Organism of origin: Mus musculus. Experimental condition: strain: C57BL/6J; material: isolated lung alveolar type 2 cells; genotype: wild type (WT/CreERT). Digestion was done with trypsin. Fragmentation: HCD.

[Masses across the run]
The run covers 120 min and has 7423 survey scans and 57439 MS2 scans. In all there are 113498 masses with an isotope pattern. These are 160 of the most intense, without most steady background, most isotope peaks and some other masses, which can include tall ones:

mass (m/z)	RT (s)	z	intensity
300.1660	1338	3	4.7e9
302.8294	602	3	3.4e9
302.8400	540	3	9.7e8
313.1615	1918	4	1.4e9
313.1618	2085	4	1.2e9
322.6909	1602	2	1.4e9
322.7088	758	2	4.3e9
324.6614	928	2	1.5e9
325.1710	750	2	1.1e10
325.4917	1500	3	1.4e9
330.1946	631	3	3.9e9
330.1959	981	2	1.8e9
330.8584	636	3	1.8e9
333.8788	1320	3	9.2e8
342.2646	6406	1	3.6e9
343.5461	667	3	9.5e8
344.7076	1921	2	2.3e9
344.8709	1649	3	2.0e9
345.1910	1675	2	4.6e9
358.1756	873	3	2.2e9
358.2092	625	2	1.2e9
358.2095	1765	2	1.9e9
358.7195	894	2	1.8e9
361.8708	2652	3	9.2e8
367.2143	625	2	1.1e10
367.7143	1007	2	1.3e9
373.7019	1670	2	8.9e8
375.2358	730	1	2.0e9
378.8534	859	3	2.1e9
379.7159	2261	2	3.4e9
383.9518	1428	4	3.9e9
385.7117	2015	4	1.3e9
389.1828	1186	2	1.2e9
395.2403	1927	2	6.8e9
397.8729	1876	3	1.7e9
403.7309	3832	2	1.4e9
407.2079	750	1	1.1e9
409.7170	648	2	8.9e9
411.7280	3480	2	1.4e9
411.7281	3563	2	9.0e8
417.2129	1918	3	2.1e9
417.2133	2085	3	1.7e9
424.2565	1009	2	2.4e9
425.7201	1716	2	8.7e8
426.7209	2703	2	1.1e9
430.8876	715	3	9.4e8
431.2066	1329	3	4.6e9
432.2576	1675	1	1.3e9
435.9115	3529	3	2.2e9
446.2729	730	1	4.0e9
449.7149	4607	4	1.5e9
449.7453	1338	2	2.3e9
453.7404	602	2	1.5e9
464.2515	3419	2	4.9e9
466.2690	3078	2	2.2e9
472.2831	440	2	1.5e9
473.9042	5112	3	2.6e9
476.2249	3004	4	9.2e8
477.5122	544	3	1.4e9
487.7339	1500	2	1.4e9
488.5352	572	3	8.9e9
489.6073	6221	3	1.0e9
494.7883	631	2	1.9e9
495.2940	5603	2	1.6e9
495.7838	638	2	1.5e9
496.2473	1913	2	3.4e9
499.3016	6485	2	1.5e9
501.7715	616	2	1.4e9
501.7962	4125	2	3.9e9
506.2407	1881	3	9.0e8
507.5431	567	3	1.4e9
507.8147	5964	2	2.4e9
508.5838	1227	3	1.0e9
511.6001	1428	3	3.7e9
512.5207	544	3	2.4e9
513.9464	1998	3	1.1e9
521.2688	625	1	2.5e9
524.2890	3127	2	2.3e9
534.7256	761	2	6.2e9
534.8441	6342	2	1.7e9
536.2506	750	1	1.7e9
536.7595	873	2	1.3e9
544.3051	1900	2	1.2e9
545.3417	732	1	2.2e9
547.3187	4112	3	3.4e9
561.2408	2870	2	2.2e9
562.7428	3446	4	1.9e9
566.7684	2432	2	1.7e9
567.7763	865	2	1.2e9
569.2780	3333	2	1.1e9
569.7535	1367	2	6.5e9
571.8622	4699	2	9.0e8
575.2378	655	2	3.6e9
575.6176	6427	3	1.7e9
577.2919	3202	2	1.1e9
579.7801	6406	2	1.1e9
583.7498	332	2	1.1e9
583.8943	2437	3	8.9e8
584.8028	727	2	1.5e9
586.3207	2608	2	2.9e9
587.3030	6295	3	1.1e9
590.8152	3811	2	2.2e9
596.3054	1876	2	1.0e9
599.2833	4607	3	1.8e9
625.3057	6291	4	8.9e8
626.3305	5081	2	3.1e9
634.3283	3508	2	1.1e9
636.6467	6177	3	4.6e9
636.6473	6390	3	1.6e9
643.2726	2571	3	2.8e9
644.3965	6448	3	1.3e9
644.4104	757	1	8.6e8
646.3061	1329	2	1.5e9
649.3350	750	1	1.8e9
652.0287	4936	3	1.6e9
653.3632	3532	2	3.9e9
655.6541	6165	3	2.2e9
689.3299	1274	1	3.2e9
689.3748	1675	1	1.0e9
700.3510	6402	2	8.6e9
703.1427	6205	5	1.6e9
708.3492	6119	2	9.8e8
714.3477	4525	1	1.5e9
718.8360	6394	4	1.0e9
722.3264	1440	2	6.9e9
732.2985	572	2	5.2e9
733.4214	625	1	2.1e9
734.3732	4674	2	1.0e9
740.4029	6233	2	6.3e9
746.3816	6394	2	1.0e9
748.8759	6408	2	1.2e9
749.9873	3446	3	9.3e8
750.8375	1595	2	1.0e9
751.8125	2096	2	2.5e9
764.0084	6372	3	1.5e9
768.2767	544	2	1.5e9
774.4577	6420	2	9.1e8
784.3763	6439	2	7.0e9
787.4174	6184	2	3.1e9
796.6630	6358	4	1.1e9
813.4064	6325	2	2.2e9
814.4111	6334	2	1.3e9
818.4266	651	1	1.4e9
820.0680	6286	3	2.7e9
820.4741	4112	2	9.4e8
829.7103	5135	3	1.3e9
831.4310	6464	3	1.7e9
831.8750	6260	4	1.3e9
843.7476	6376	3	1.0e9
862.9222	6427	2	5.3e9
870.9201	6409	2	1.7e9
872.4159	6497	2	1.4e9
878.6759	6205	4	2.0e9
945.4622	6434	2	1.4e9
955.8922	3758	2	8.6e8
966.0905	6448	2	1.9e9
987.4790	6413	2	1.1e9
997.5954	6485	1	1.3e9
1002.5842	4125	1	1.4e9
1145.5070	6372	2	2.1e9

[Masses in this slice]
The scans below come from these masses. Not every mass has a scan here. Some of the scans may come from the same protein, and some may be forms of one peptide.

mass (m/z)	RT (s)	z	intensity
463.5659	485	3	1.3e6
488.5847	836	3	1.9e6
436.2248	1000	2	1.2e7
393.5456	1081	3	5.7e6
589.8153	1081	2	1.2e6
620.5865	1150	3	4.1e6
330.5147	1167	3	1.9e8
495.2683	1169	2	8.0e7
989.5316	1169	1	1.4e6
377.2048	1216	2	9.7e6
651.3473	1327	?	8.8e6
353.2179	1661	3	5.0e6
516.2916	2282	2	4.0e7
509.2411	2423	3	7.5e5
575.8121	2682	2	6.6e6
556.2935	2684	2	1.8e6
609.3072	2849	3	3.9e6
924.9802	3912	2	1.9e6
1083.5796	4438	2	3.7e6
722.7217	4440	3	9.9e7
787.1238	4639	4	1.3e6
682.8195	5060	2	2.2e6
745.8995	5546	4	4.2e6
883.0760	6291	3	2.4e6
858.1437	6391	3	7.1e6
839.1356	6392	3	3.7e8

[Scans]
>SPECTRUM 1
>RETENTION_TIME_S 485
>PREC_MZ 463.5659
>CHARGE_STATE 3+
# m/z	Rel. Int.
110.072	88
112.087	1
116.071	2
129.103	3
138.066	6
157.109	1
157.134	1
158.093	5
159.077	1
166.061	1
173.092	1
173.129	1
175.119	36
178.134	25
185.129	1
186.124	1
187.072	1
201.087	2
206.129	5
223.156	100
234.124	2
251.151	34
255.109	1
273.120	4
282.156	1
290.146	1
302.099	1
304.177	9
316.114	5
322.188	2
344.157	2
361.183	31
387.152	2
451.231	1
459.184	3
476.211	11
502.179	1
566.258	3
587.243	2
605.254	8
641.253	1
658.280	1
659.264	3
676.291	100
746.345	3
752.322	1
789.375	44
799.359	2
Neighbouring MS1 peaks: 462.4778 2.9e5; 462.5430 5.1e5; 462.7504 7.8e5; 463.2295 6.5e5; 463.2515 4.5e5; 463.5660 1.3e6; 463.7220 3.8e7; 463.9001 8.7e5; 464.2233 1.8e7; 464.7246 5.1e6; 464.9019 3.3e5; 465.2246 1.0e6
Candidate sequences: {"EAGTVGKGGEQAER": 0.60, "AASC(cam)RRAPSAADR": 0.15}
More than one peptide fits the precursor and some of the fragments.
Matched peaks (first sequence): 112.087 = Imm-R-17 | 157.109 = y1-18 | 158.093 = y1-17 | 173.092 = a2 | 175.119 = y1 | 201.087 = b2 | 746.345 = y7
Probable co-eluting peptide: HIAEDADR (2+, m/z 463.72): 251.151 = b2 | 290.146 = y2 | 322.188 = b3 | 361.183 = y3 | 451.231 = b4 | 476.211 = y4 | 566.258 = b5 | 605.254 = y5 | 676.291 = y6 | 752.322 = b7 | 789.375 = y7

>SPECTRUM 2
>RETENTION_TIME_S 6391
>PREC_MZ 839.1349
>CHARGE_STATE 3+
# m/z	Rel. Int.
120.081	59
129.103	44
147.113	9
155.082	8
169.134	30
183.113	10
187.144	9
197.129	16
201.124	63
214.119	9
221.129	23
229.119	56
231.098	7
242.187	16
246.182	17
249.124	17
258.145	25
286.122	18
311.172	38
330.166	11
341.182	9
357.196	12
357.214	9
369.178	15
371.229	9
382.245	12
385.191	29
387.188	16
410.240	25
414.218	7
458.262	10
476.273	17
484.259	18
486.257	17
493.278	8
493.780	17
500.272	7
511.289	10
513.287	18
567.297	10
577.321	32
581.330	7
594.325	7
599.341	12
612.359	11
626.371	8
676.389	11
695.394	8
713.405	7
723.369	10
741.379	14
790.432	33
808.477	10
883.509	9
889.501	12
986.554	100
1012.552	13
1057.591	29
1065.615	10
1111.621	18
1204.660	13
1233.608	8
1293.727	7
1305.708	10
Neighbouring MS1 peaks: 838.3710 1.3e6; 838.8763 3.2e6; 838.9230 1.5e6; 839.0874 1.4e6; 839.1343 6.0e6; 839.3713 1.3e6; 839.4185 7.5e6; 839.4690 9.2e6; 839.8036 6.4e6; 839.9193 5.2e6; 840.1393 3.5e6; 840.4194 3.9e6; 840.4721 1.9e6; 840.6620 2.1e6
Candidate sequences: {"VETGVLKPGMVVTFAPVNVTTEVK": 0.99}
Matched peaks: 120.081 = Imm-F | 129.103 = y1-18 | 147.113 = y1 | 155.082 = int PG | 169.134 = int PV-28 | 197.129 = int PV | 201.124 = a2 | 214.119 = int VN | 221.129 = int TF-28 | 229.119 = b2 | 231.098 = int ET | 242.187 = int LK | 246.182 = y2 | 249.124 = int TF | 258.145 = int TGV | 286.122 = int PGM | 311.172 = int PVN | 330.166 = b3 | 357.214 = y3-18 | 369.178 = b4-18 | 371.229 = int TGVL | 385.191 = int PGMV | 387.188 = b4 | 410.240 = int PVNV | 414.218 = int KPGM | 458.262 = y4-18 | 476.273 = y4 | 484.259 = int PGMVV | 486.257 = b5 | 493.780 = y9^2 | 511.289 = int PVNVT | 577.321 = y5 | 581.330 = b6-18 | 594.325 = y11-17^2 | 599.341 = b6 | 676.389 = y6 | 790.432 = y7 | 889.501 = y8 | 986.554 = y9 | 1012.552 = b10 | 1057.591 = y10 | 1111.621 = b11 | 1204.660 = y11 | 1293.727 = b13-18 | 1305.708 = y12

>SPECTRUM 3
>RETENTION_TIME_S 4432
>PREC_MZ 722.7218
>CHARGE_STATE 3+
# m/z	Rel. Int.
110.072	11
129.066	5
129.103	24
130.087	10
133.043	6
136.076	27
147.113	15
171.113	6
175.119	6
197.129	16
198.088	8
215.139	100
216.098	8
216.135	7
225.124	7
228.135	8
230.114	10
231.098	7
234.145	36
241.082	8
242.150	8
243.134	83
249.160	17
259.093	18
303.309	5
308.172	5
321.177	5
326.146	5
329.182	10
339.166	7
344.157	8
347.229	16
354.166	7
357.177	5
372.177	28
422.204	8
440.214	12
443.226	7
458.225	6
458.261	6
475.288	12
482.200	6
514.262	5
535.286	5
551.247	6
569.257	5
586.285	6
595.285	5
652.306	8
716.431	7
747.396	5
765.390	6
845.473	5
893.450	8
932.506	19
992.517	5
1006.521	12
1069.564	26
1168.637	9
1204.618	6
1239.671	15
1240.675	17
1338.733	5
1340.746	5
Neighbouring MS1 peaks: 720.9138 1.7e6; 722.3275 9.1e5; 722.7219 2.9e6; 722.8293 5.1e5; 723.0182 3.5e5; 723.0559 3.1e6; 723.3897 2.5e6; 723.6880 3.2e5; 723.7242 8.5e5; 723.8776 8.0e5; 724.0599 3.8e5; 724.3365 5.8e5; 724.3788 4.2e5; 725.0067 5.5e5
Candidate sequences: {"IEELNTQVAVHSEQIQISK": 0.99}
Matched peaks: 110.072 = Imm-H | 129.103 = y1-18 | 130.087 = y1-17 | 147.113 = y1 | 171.113 = int VA | 198.088 = int NT-18 | 215.139 = a2 | 216.098 = int NT | 216.135 = y2-18 | 225.124 = b2-18 | 228.135 = int LN | 230.114 = int TQ | 231.098 = int EE-28 | 234.145 = y2 | 241.082 = int EE-18 | 242.150 = int QI | 243.134 = b2 | 259.093 = int EE | 308.172 = int AVH | 326.146 = int NTQ-18 | 329.182 = int LNT | 339.166 = int ELN-18 | 344.157 = int NTQ | 347.229 = y3 | 354.166 = b3-18 | 357.177 = int ELN | 372.177 = b3 | 443.226 = int NTQV | 458.225 = int ELNT | 458.261 = y4-17 | 475.288 = y4 | 482.200 = int HSEQ | 535.286 = y9^2 | 716.431 = y6 | 845.473 = y7 | 932.506 = y8 | 1069.564 = y9 | 1168.637 = y10 | 1239.671 = y11 | 1240.675 = y11 isotope | 1338.733 = y12

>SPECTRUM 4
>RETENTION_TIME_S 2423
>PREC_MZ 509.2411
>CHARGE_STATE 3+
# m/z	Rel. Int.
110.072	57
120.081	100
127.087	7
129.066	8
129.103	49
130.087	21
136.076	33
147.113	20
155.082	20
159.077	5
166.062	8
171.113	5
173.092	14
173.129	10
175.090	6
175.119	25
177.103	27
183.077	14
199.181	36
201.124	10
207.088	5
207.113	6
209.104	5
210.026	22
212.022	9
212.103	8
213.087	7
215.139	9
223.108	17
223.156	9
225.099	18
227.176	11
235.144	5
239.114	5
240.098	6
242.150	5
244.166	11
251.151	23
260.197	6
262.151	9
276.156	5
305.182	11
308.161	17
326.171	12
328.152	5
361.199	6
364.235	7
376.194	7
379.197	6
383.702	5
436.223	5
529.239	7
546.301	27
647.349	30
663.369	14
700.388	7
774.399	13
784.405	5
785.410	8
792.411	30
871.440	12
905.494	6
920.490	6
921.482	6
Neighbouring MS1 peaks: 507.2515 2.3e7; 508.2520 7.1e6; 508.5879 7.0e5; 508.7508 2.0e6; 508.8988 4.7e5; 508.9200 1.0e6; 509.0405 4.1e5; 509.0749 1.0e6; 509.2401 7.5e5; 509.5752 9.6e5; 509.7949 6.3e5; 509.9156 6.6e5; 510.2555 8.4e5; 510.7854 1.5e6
Candidate sequences: {"EAGFSYSHTGLSNR": 0.90}
Matched peaks: 110.072 = Imm-H | 120.081 = Imm-F | 136.076 = Imm-Y | 173.092 = a2 | 175.119 = y1 | 183.077 = b2-18 | 240.098 = b3-18 | 376.194 = y3 | 383.702 = y7-18^2 | 436.223 = y8^2 | 546.301 = y5 | 647.349 = y6 | 784.405 = y7 | 871.440 = y8

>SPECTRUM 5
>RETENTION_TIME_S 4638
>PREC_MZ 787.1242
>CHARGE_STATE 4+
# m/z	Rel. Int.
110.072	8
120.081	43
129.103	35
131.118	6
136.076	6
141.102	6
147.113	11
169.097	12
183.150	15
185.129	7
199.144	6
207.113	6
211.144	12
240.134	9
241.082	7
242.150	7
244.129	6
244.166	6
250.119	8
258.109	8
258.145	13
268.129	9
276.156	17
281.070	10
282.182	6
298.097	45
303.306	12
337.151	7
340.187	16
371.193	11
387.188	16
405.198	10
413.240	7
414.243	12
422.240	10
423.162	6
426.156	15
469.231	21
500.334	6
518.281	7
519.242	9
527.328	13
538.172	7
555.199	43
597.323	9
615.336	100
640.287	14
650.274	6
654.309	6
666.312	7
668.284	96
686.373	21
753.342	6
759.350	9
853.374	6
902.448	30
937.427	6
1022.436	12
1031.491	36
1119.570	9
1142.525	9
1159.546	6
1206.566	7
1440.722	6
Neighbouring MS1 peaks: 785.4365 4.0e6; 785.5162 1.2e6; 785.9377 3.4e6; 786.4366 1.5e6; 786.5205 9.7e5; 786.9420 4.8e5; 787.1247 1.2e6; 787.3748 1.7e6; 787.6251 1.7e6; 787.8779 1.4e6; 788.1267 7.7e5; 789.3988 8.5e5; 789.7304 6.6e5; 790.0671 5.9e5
Candidate sequences: {"C(cam)HQELPSTSFSSDKTPALQEDTAPLEEK": 0.99}
Matched peaks: 110.072 = Imm-H | 120.081 = Imm-F | 129.103 = y1-18 | 141.102 = int PA-28 | 147.113 = y1 | 169.097 = int PA | 183.150 = int LP-28 | 185.129 = int AL | 211.144 = int LP | 242.150 = int LQ | 244.129 = int DK | 258.109 = int QE | 258.145 = y2-18 | 276.156 = y2 | 282.182 = int PAL | 298.097 = b2 | 340.187 = int ELP | 371.193 = int QEL | 387.188 = y3-18 | 405.198 = y3 | 426.156 = b3 | 469.231 = int PLEE | 518.281 = y4 | 538.172 = b4-17 | 555.199 = b4 | 597.323 = y5-18 | 615.336 = y5 | 640.287 = a5 | 650.274 = b5-18 | 654.309 = int PALQED | 668.284 = b5 | 686.373 = y6 | 853.374 = b15^2 | 902.448 = y8 | 937.427 = b17^2 | 1022.436 = b9-18 | 1031.491 = y9 | 1142.525 = y10-17 | 1159.546 = y10 | 1440.722 = y13

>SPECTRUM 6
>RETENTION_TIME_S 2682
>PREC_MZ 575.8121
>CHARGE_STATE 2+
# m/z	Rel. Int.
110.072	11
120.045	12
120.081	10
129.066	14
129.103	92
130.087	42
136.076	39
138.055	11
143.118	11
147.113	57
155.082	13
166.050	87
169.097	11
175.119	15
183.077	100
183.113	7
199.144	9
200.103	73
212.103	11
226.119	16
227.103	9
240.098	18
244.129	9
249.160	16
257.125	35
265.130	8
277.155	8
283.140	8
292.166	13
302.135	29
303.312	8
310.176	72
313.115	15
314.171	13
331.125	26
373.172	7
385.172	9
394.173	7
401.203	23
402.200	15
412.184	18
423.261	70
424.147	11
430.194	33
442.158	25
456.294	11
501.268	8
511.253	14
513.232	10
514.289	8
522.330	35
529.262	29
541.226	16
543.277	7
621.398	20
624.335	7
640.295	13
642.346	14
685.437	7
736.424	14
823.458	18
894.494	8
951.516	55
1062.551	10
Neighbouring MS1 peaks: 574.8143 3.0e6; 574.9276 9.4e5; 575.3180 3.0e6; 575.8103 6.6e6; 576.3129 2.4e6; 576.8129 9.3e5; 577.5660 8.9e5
Candidate sequences: {"AQGASDVVLYK": 0.99}
Matched peaks: 129.066 = int GA | 129.103 = y1-18 | 130.087 = y1-17 | 136.076 = Imm-Y | 147.113 = y1 | 183.077 = b2-17 | 199.144 = int VV | 200.103 = b2 | 240.098 = b3-17 | 249.160 = int LY-28 | 257.125 = b3 | 277.155 = int LY | 292.166 = y2-18 | 302.135 = int SDV | 310.176 = y2 | 314.171 = int DVV | 331.125 = int GASD | 373.172 = int ASDV | 401.203 = int SDVV | 423.261 = y3 | 522.330 = y4 | 621.398 = y5 | 736.424 = y6 | 823.458 = y7 | 894.494 = y8 | 951.516 = y9 | 1062.551 = y10-17

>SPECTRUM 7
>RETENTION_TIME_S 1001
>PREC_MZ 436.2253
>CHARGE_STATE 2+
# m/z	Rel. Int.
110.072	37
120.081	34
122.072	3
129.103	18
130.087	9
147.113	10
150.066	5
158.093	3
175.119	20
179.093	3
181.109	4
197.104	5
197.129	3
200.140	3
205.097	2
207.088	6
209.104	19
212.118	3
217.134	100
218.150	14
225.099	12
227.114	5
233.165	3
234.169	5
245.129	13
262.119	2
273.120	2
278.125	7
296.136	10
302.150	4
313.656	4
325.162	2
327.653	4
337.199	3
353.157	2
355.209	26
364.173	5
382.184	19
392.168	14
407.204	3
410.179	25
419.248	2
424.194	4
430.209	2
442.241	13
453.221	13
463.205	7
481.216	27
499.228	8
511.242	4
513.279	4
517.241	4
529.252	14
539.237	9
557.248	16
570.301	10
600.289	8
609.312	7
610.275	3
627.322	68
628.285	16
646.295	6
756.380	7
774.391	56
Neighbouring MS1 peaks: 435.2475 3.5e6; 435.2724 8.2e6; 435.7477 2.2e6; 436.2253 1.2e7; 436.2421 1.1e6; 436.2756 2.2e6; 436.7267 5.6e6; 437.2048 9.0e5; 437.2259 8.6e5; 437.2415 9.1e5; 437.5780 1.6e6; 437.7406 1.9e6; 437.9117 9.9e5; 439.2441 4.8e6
Candidate sequences: {"HGQSFAPK": 0.95}
Matched peaks: 110.072 = Imm-H | 120.081 = Imm-F | 129.103 = y1-18 | 130.087 = y1-17 | 147.113 = y1 | 273.120 = int GQS | 382.184 = a4 | 392.168 = b4-18 | 410.179 = b4 | 529.252 = a5 | 539.237 = b5-18 | 557.248 = b5 | 600.289 = a6 | 610.275 = b6-18 | 628.285 = b6

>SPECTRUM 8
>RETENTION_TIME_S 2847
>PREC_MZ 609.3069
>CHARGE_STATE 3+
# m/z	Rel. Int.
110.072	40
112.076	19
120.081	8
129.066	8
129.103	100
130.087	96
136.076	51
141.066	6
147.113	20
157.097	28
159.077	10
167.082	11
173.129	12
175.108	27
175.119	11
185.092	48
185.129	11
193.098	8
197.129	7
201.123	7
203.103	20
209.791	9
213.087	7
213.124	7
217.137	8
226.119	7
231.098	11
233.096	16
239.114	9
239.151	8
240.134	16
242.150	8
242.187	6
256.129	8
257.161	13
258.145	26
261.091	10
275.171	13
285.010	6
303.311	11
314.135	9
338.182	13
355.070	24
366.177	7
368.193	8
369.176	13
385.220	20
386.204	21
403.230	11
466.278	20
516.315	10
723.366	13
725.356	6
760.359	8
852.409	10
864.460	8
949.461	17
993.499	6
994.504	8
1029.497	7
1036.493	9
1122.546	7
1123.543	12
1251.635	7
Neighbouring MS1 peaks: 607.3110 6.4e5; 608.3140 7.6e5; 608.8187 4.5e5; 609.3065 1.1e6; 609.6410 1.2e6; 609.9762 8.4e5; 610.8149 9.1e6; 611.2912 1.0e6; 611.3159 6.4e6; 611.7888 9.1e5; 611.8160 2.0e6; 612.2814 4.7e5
Candidate sequences: {"TTEMLKEEGYQIQQK": 0.99}
Matched peaks: 129.103 = y1-18 | 130.087 = y1-17 | 136.076 = Imm-Y | 147.113 = y1 | 175.108 = a2 | 185.092 = b2-18 | 203.103 = b2 | 257.161 = y2-18 | 258.145 = y2-17 | 275.171 = y2 | 314.135 = b3-18 | 385.220 = y3-18 | 386.204 = y3-17 | 403.230 = y3 | 516.315 = y4 | 864.460 = y7 | 993.499 = y8 | 1122.546 = y9

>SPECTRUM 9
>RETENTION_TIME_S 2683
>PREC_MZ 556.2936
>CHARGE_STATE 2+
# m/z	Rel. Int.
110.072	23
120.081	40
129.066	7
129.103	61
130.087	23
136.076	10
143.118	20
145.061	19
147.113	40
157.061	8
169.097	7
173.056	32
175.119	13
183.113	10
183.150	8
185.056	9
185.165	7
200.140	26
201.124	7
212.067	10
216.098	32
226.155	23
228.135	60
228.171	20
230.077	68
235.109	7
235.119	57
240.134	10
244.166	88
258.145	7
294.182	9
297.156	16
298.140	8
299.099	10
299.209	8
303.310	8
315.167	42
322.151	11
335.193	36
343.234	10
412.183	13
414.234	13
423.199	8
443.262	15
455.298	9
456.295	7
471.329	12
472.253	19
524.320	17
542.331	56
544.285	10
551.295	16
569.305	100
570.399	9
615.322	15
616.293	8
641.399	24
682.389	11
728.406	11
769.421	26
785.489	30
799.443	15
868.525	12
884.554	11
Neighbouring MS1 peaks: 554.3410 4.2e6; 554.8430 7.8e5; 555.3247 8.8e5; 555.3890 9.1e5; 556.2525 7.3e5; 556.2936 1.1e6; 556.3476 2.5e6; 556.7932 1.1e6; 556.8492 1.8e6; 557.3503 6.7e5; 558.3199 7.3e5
Candidate sequences: {"DGGLSIPHSTK": 0.99}
Matched peaks: 110.072 = Imm-H | 129.103 = y1-18 | 130.087 = y1-17 | 145.061 = a2 | 147.113 = y1 | 173.056 = b2 | 212.067 = b3-18 | 228.135 = int GGL | 230.077 = b3 | 240.134 = int GLS-18 | 258.145 = int GLS | 315.167 = int GGLS | 322.151 = int PHS | 335.193 = y3 | 412.183 = b5-18 | 423.199 = int PHST | 472.253 = y4 | 551.295 = y5-18 | 569.305 = y5 | 682.389 = y6 | 769.421 = y7

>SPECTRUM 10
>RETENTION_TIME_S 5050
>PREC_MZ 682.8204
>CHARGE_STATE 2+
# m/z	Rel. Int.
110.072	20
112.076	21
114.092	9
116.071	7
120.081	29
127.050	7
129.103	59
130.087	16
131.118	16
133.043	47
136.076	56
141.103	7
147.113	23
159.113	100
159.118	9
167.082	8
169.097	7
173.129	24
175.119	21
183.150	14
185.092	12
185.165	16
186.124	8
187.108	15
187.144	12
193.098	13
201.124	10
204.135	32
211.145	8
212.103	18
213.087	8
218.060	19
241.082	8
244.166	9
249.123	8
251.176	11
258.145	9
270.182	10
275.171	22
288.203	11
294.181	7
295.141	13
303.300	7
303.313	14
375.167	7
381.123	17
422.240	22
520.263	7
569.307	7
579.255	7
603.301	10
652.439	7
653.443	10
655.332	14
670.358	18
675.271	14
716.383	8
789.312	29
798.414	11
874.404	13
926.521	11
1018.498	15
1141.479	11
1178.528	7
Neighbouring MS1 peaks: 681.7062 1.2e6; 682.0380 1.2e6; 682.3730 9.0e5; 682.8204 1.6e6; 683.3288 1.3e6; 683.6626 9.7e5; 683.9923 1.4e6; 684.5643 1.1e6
Candidate sequences: {"SVC(cam)GYQTFFAGK": 0.99}
Matched peaks: 120.081 = Imm-F | 129.103 = y1-18 | 130.087 = y1-17 | 133.043 = Imm-C(cam) | 136.076 = Imm-Y | 147.113 = y1 | 159.113 = a2 | 169.097 = b2-18 | 186.124 = y2-18 | 187.108 = b2 | 204.135 = y2 | 258.145 = y3-17 | 275.171 = y3 | 381.123 = int C(cam)GY | 422.240 = y4 | 569.307 = y5 | 670.358 = y6 | 798.414 = y7 | 1018.498 = y9 | 1178.528 = y10

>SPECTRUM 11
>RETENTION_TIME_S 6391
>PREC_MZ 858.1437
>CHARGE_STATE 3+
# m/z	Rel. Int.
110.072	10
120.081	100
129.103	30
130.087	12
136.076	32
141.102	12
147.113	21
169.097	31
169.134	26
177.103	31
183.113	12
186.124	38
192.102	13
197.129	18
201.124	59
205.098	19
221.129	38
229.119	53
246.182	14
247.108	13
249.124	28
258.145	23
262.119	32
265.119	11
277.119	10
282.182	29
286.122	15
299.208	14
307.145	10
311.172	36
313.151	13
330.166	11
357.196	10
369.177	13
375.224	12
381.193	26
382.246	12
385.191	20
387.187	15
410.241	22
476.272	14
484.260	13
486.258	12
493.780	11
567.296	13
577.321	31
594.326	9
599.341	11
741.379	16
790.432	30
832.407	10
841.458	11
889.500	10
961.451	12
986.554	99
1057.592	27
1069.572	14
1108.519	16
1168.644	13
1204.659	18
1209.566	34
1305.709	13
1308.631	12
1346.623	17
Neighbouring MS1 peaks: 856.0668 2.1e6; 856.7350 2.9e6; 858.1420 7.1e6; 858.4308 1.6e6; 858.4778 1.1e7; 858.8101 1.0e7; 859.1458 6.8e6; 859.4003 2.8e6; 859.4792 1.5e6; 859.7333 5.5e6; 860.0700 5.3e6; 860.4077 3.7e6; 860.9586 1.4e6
Candidate sequences: no peptide assigned

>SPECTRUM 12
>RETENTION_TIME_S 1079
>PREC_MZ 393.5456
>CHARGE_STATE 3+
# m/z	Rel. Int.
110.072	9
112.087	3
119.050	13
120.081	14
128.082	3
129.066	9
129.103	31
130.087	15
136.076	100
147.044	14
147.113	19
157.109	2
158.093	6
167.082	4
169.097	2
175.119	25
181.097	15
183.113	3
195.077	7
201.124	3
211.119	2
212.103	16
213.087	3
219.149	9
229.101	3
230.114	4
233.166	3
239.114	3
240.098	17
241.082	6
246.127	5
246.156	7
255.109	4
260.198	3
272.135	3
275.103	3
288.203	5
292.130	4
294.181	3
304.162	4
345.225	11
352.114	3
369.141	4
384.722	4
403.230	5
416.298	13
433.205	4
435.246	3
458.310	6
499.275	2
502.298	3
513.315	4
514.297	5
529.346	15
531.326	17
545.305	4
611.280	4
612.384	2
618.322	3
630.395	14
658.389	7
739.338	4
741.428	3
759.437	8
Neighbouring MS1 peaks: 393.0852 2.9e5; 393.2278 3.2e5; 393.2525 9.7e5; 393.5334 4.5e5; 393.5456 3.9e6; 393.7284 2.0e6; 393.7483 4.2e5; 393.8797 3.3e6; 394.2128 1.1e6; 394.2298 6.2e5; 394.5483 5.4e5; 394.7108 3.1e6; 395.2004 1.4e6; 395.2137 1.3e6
Candidate sequences: {"YQQEVDRIK": 0.99}
Matched peaks: 112.087 = Imm-R-17 | 129.103 = y1-18 | 130.087 = y1-17 | 136.076 = Imm-Y | 147.113 = y1 | 260.198 = y2 | 275.103 = b2-17 | 292.130 = b2 | 416.298 = y3 | 435.246 = y7-18^2 | 499.275 = y8-18^2 | 513.315 = y4-18 | 514.297 = y4-17 | 531.326 = y4 | 612.384 = y5-18 | 630.395 = y5 | 741.428 = y6-18 | 759.437 = y6

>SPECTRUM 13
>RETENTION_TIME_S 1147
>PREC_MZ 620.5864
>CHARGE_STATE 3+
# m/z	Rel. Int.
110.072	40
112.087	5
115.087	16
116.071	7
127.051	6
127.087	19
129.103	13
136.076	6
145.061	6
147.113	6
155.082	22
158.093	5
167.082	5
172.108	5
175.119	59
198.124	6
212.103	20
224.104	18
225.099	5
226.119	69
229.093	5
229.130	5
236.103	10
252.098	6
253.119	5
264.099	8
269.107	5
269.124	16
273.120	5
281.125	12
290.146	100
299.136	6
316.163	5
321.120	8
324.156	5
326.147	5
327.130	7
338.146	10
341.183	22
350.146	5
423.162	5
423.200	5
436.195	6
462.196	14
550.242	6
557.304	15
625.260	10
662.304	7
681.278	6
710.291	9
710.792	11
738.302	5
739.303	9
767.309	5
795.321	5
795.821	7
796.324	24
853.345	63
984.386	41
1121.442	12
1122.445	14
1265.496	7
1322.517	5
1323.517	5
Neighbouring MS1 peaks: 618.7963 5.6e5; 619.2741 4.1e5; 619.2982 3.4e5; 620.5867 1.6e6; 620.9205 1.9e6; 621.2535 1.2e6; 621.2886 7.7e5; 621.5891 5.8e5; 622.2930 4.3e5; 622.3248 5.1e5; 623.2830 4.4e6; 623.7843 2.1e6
Candidate sequences: {"DGPGGGPGGSHMGGNYGDDR": 0.99}
Matched peaks: 110.072 = Imm-H | 112.087 = Imm-R-17 | 127.087 = int GP-28 | 136.076 = Imm-Y | 145.061 = a2 | 155.082 = int GP | 158.093 = y1-17 | 175.119 = y1 | 212.103 = int GPG | 225.099 = int SH | 229.093 = int GGN | 252.098 = b3-18 | 269.107 = int HM | 269.124 = int GPGG | 273.120 = y2-17 | 290.146 = y2 | 299.136 = a4 | 327.130 = b4 | 423.162 = b6-18 | 423.200 = int PGGGPG | 436.195 = int PGGSH | 462.196 = y4 | 625.260 = y5 | 710.291 = y14^2 | 710.792 = y14^2 isotope | 739.303 = b10 | 767.309 = y16^2 | 795.821 = y17^2 | 796.324 = y7 | 853.345 = y8 | 984.386 = y9 | 1121.442 = b14 | 1122.445 = b14 isotope | 1265.496 = y12 | 1322.517 = y13 | 1323.517 = y13 isotope

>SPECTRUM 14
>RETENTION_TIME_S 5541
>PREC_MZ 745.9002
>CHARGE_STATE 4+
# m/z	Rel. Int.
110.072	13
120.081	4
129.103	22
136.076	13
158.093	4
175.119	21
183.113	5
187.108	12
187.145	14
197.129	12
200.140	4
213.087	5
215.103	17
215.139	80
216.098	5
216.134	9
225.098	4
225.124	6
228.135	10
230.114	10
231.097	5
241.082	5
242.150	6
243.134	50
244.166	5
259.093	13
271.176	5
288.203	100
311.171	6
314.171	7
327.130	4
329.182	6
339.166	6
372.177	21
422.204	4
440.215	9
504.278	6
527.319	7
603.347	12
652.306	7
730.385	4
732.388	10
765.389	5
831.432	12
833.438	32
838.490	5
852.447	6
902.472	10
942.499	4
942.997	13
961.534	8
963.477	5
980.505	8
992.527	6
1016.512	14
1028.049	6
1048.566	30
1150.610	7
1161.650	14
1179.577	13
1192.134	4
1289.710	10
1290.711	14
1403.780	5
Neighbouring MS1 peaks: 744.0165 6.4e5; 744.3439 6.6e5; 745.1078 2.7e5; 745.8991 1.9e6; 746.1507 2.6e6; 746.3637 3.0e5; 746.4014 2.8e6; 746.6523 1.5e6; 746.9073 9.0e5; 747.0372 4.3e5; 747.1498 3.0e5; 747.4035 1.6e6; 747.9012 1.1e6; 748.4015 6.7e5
Relative to scan 3, the neutral mass is about 814.43 Da heavier. Recurring here: scan 3's b2 and b3. Shifted by that mass, divided by the ion's charge: scan 3's y1 to 961.534 (y8 here), y2 to 1048.566 (y9 here), y3 to 1161.650 (y10 here), y4 to 1289.710 (y11 here), y9^2 to 942.499 (y16^2 here).
Candidate sequences: {"IEELNTQVAVHSEQIQISKTEVTDLR": 0.99}
Matched peaks: 110.072 = Imm-H | 158.093 = y1-17 | 175.119 = y1 | 200.140 = int LN-28 | 213.087 = int TE-18 | 215.139 = a2 | 216.098 = int NT | 216.134 = int SK | 225.098 = int HS | 225.124 = b2-18 | 228.135 = int LN | 230.114 = int TQ | 231.097 = int TE | 241.082 = int EE-18 | 242.150 = int QI | 243.134 = b2 | 259.093 = int EE | 271.176 = y2-17 | 288.203 = y2 | 311.171 = int LNT-18 | 329.182 = int LNT | 372.177 = b3 | 504.278 = y4 | 603.347 = y5 | 732.388 = y6 | 833.438 = y7 | 942.499 = y16^2 | 961.534 = y8 | 980.505 = b9-18 | 1048.566 = y9 | 1161.650 = y10 | 1289.710 = y11 | 1290.711 = y11 isotope

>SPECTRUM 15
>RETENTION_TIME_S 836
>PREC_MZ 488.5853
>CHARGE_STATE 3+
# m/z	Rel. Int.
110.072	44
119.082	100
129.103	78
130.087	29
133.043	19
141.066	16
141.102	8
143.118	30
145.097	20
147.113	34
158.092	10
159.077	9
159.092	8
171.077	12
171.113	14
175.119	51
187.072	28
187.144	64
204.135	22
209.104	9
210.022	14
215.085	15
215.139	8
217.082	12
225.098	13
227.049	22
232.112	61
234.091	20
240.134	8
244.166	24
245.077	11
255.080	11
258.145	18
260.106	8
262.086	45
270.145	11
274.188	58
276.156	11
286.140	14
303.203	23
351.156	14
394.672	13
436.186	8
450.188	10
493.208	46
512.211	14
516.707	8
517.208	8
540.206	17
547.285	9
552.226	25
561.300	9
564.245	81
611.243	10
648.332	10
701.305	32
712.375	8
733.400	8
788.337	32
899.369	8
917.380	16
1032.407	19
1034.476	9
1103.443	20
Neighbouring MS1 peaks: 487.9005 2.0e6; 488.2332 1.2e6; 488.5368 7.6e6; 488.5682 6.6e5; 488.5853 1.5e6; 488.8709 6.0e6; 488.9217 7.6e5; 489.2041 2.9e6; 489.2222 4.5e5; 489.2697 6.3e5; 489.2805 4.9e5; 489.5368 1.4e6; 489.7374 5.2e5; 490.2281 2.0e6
Candidate sequences: {"TLSKEQETASDVR": 0.99}
Matched peaks: 158.092 = y1-17 | 175.119 = y1 | 187.144 = a2 | 215.139 = b2 | 274.188 = y2 | 547.285 = y5 | 648.332 = y6 | 1034.476 = y9
Probable co-eluting peptide: TC(cam)VADESHAGC(cam)EK (3+, m/z 488.54): 147.113 = y1 | 262.086 = b2 | 276.156 = y2 | 436.186 = y3 | 493.208 = y4 | 564.245 = y5 | 701.305 = y6 | 788.337 = y7 | 917.380 = y8 | 1032.407 = y9 | 1103.443 = y10

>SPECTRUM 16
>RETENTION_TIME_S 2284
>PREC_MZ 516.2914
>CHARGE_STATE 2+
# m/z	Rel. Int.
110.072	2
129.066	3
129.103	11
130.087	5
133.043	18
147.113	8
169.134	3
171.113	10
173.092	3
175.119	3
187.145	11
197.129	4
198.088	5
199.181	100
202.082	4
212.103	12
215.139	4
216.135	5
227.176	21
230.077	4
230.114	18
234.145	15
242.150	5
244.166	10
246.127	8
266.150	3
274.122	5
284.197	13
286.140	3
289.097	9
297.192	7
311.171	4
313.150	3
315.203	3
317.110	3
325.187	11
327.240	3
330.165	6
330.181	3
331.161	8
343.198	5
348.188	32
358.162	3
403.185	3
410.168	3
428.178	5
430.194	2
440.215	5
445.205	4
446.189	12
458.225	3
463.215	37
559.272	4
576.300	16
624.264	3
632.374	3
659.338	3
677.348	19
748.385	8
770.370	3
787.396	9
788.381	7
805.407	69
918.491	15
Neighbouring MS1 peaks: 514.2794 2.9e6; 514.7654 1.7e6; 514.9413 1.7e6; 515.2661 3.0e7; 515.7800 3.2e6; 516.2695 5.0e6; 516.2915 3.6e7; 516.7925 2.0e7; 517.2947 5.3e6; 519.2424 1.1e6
Candidate sequences: {"ILGATIDNSK": 0.99}
Matched peaks: 129.066 = int GA | 129.103 = y1-18 | 130.087 = y1-17 | 147.113 = y1 | 171.113 = int LG | 173.092 = int AT | 187.145 = int TI-28 | 197.129 = int TI-18 | 199.181 = a2 | 202.082 = int NS | 212.103 = int GAT-18 | 215.139 = int TI | 216.135 = y2-18 | 227.176 = b2 | 230.077 = int DN | 230.114 = int GAT | 234.145 = y2 | 242.150 = int LGA | 284.197 = b3 | 317.110 = int DNS | 330.165 = int TID | 330.181 = y3-18 | 331.161 = y3-17 | 343.198 = int LGAT | 348.188 = y3 | 430.194 = int IDNS | 445.205 = y4-18 | 446.189 = y4-17 | 463.215 = y4 | 559.272 = y5-17 | 576.300 = y5 | 659.338 = y6-18 | 677.348 = y6 | 748.385 = y7 | 787.396 = y8-18 | 788.381 = y8-17 | 805.407 = y8 | 918.491 = y9

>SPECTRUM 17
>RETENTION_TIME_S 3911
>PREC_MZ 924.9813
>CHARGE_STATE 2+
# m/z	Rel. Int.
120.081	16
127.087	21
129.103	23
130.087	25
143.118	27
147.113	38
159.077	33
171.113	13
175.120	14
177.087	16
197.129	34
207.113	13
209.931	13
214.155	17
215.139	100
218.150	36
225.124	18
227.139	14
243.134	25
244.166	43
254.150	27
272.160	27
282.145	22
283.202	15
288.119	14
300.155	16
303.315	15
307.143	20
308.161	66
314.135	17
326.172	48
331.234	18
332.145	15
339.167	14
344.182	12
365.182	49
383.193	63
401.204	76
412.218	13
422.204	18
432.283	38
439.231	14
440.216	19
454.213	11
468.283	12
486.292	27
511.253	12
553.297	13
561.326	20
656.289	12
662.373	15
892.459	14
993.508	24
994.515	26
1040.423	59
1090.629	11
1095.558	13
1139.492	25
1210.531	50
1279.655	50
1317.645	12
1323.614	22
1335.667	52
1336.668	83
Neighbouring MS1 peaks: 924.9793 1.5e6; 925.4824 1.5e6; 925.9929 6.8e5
Candidate sequences: {"EITGIGPSTTTETETIAK": 0.99}
Matched peaks: 129.103 = y1-18 | 130.087 = y1-17 | 147.113 = y1 | 215.139 = a2 | 218.150 = y2 | 225.124 = b2-18 | 243.134 = b2 | 254.150 = int ITG-18 | 272.160 = int ITG | 314.135 = int TTE-18 | 326.172 = b3-18 | 331.234 = y3 | 332.145 = int TTE | 344.182 = b3 | 383.193 = b4-18 | 401.204 = b4 | 432.283 = y4 | 553.297 = b6-18 | 561.326 = y5 | 662.373 = y6 | 892.459 = y8 | 993.508 = y9 | 994.515 = y9 isotope | 1317.645 = y13-18 | 1335.667 = y13 | 1336.668 = y13 isotope

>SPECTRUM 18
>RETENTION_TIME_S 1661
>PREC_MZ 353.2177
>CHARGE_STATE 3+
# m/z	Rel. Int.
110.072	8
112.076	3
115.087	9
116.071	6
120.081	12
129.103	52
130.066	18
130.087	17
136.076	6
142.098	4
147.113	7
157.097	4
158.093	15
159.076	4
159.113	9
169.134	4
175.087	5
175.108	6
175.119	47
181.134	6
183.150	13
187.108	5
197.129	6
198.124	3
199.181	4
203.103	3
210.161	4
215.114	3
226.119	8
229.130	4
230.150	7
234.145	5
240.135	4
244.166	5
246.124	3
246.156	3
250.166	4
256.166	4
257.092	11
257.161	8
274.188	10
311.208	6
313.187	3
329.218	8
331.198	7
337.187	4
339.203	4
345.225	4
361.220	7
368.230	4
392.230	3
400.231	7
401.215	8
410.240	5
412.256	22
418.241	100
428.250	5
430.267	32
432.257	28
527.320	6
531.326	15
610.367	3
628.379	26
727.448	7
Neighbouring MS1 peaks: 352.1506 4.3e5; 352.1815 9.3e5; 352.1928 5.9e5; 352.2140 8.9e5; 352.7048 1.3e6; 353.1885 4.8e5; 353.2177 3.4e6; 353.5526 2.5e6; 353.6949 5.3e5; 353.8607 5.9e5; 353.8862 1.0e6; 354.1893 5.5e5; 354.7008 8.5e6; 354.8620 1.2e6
Candidate sequences: {"TTKVPLGSVR": 0.99}
Matched peaks: 157.097 = b3-18^2 | 158.093 = y1-17 | 159.113 = int SV-28 | 169.134 = int VP-28 | 175.108 = a2 | 175.119 = y1 | 187.108 = int SV | 197.129 = int VP | 203.103 = b2 | 230.150 = int TK | 257.161 = y2-17 | 274.188 = y2 | 311.208 = int TKV-18 | 313.187 = b3-18 | 329.218 = int TKV | 331.198 = b3 | 361.220 = y3 | 400.231 = y4-18 | 401.215 = y4-17 | 412.256 = b4-18 | 418.241 = y4 | 430.267 = b4 | 527.320 = b5 | 531.326 = y5 | 610.367 = y6-18 | 628.379 = y6 | 727.448 = y7

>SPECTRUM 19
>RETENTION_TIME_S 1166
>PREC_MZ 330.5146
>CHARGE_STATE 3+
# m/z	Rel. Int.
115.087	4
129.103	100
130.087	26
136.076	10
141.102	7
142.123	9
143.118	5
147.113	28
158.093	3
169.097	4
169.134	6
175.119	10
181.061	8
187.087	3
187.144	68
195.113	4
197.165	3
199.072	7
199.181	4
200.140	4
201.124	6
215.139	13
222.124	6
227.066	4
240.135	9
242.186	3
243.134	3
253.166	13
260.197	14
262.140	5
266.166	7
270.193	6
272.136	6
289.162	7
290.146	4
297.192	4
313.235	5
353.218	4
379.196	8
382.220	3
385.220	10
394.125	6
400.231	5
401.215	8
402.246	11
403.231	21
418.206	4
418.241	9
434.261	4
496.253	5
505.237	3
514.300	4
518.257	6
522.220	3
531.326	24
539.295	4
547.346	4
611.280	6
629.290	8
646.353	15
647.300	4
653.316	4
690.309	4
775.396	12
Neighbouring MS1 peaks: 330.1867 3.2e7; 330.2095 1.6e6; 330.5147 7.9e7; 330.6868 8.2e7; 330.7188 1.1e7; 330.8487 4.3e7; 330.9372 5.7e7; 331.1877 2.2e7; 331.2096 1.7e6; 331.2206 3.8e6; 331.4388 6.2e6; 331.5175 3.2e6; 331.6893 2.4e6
Candidate sequences: {"TIEDLRDK": 0.99}
Matched peaks: 129.103 = y1-18 | 130.087 = y1-17 | 147.113 = y1 | 187.144 = a2 | 215.139 = b2 | 262.140 = y2 | 266.166 = y4^2 | 379.196 = y6-18^2 | 385.220 = int DLR | 400.231 = y3-18 | 401.215 = y3-17 | 418.241 = y3 | 514.300 = y4-17 | 531.326 = y4 | 646.353 = y5 | 775.396 = y6

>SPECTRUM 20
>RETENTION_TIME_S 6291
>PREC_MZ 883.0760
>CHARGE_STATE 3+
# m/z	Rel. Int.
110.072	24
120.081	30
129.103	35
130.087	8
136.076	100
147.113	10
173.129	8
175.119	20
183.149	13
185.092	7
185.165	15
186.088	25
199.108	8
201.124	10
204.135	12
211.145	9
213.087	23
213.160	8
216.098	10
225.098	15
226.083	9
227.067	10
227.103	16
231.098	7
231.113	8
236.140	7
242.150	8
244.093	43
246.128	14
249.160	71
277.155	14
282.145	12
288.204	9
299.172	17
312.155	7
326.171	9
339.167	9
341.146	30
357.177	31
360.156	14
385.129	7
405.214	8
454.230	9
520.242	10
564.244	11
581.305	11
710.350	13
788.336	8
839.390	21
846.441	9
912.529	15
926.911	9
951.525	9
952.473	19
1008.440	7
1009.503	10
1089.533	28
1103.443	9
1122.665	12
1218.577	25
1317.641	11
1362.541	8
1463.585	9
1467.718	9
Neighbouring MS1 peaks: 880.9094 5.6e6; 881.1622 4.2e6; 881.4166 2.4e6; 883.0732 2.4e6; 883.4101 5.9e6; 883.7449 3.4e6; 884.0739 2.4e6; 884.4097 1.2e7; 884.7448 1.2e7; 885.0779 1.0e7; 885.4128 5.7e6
Candidate sequences: {"YIQDIYSC(cam)GETVEHLEESTAFR": 0.99}
Matched peaks: 110.072 = Imm-H | 120.081 = Imm-F | 136.076 = Imm-Y | 173.129 = int TV-28 | 175.119 = y1 | 201.124 = int TV | 213.087 = int ET-18 | 216.098 = int QD-28 | 231.098 = int ET | 242.150 = int IQ | 244.093 = int QD | 249.160 = a2 | 277.155 = b2 | 357.177 = int IQD | 405.214 = b3 | 520.242 = b4 | 581.305 = y5 | 710.350 = y6 | 839.390 = y7 | 952.473 = y8 | 1089.533 = y9 | 1218.577 = y10 | 1317.641 = y11

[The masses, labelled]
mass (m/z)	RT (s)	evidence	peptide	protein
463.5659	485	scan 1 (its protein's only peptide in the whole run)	EAGTVGKGGEQAER (uncertain)	Fn3krp, if the peptide is right (rests on one peptide)
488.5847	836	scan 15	TLSKEQETASDVR	Pcnt
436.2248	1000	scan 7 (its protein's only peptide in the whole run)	HGQSFAPK	Cfap97 (rests on one peptide)
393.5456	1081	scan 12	YQQEVDRIK	Kif5b (or a close relative)
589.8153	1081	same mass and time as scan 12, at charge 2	YQQEVDRIK	Kif5b (or a close relative)
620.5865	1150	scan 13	DGPGGGPGGSHMGGNYGDDR	Fus
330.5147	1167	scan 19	TIEDLRDK	Krt19 (or a close relative)
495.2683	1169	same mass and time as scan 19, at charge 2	TIEDLRDK	Krt19 (or a close relative)
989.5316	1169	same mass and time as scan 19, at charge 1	TIEDLRDK	Krt19 (or a close relative)
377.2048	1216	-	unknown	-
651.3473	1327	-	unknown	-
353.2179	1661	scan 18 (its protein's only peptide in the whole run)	TTKVPLGSVR	D7h11orf16 (rests on one peptide)
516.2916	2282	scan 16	ILGATIDNSK	Krt19 (or a close relative)
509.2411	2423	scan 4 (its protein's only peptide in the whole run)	EAGFSYSHTGLSNR	Pik3ca (rests on one peptide)
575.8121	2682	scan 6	AQGASDVVLYK	Farsb
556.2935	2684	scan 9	DGGLSIPHSTK	Rpl5
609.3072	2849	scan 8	TTEMLKEEGYQIQQK	Dydc2
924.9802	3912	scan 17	EITGIGPSTTTETETIAK	Vps26a
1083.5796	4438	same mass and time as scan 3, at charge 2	IEELNTQVAVHSEQIQISK	Krt19 (or a close relative)
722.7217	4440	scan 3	IEELNTQVAVHSEQIQISK	Krt19 (or a close relative)
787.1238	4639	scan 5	C(cam)HQELPSTSFSSDKTPALQEDTAPLEEK	Dydc2
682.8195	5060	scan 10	SVC(cam)GYQTFFAGK	Gns
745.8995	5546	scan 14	IEELNTQVAVHSEQIQISKTEVTDLR	Krt19 (or a close relative)
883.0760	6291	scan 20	YIQDIYSC(cam)GETVEHLEESTAFR	Cdc23
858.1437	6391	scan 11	unknown	-
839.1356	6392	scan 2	VETGVLKPGMVVTFAPVNVTTEVK	Eef1a1

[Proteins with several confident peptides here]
- Scans 3, 14, 16 and 19: 4 peptides of Keratin, type I cytoskeletal 19 (Krt19, P19001). These scans cover residues 136-153 and 278-303 of its 403 residues.
- Scans 5 and 8: 2 peptides of DPY30 domain containing 2 (Dydc2, Q9D3X8). These scans cover residues 70-84 and 88-115 of its 139 residues.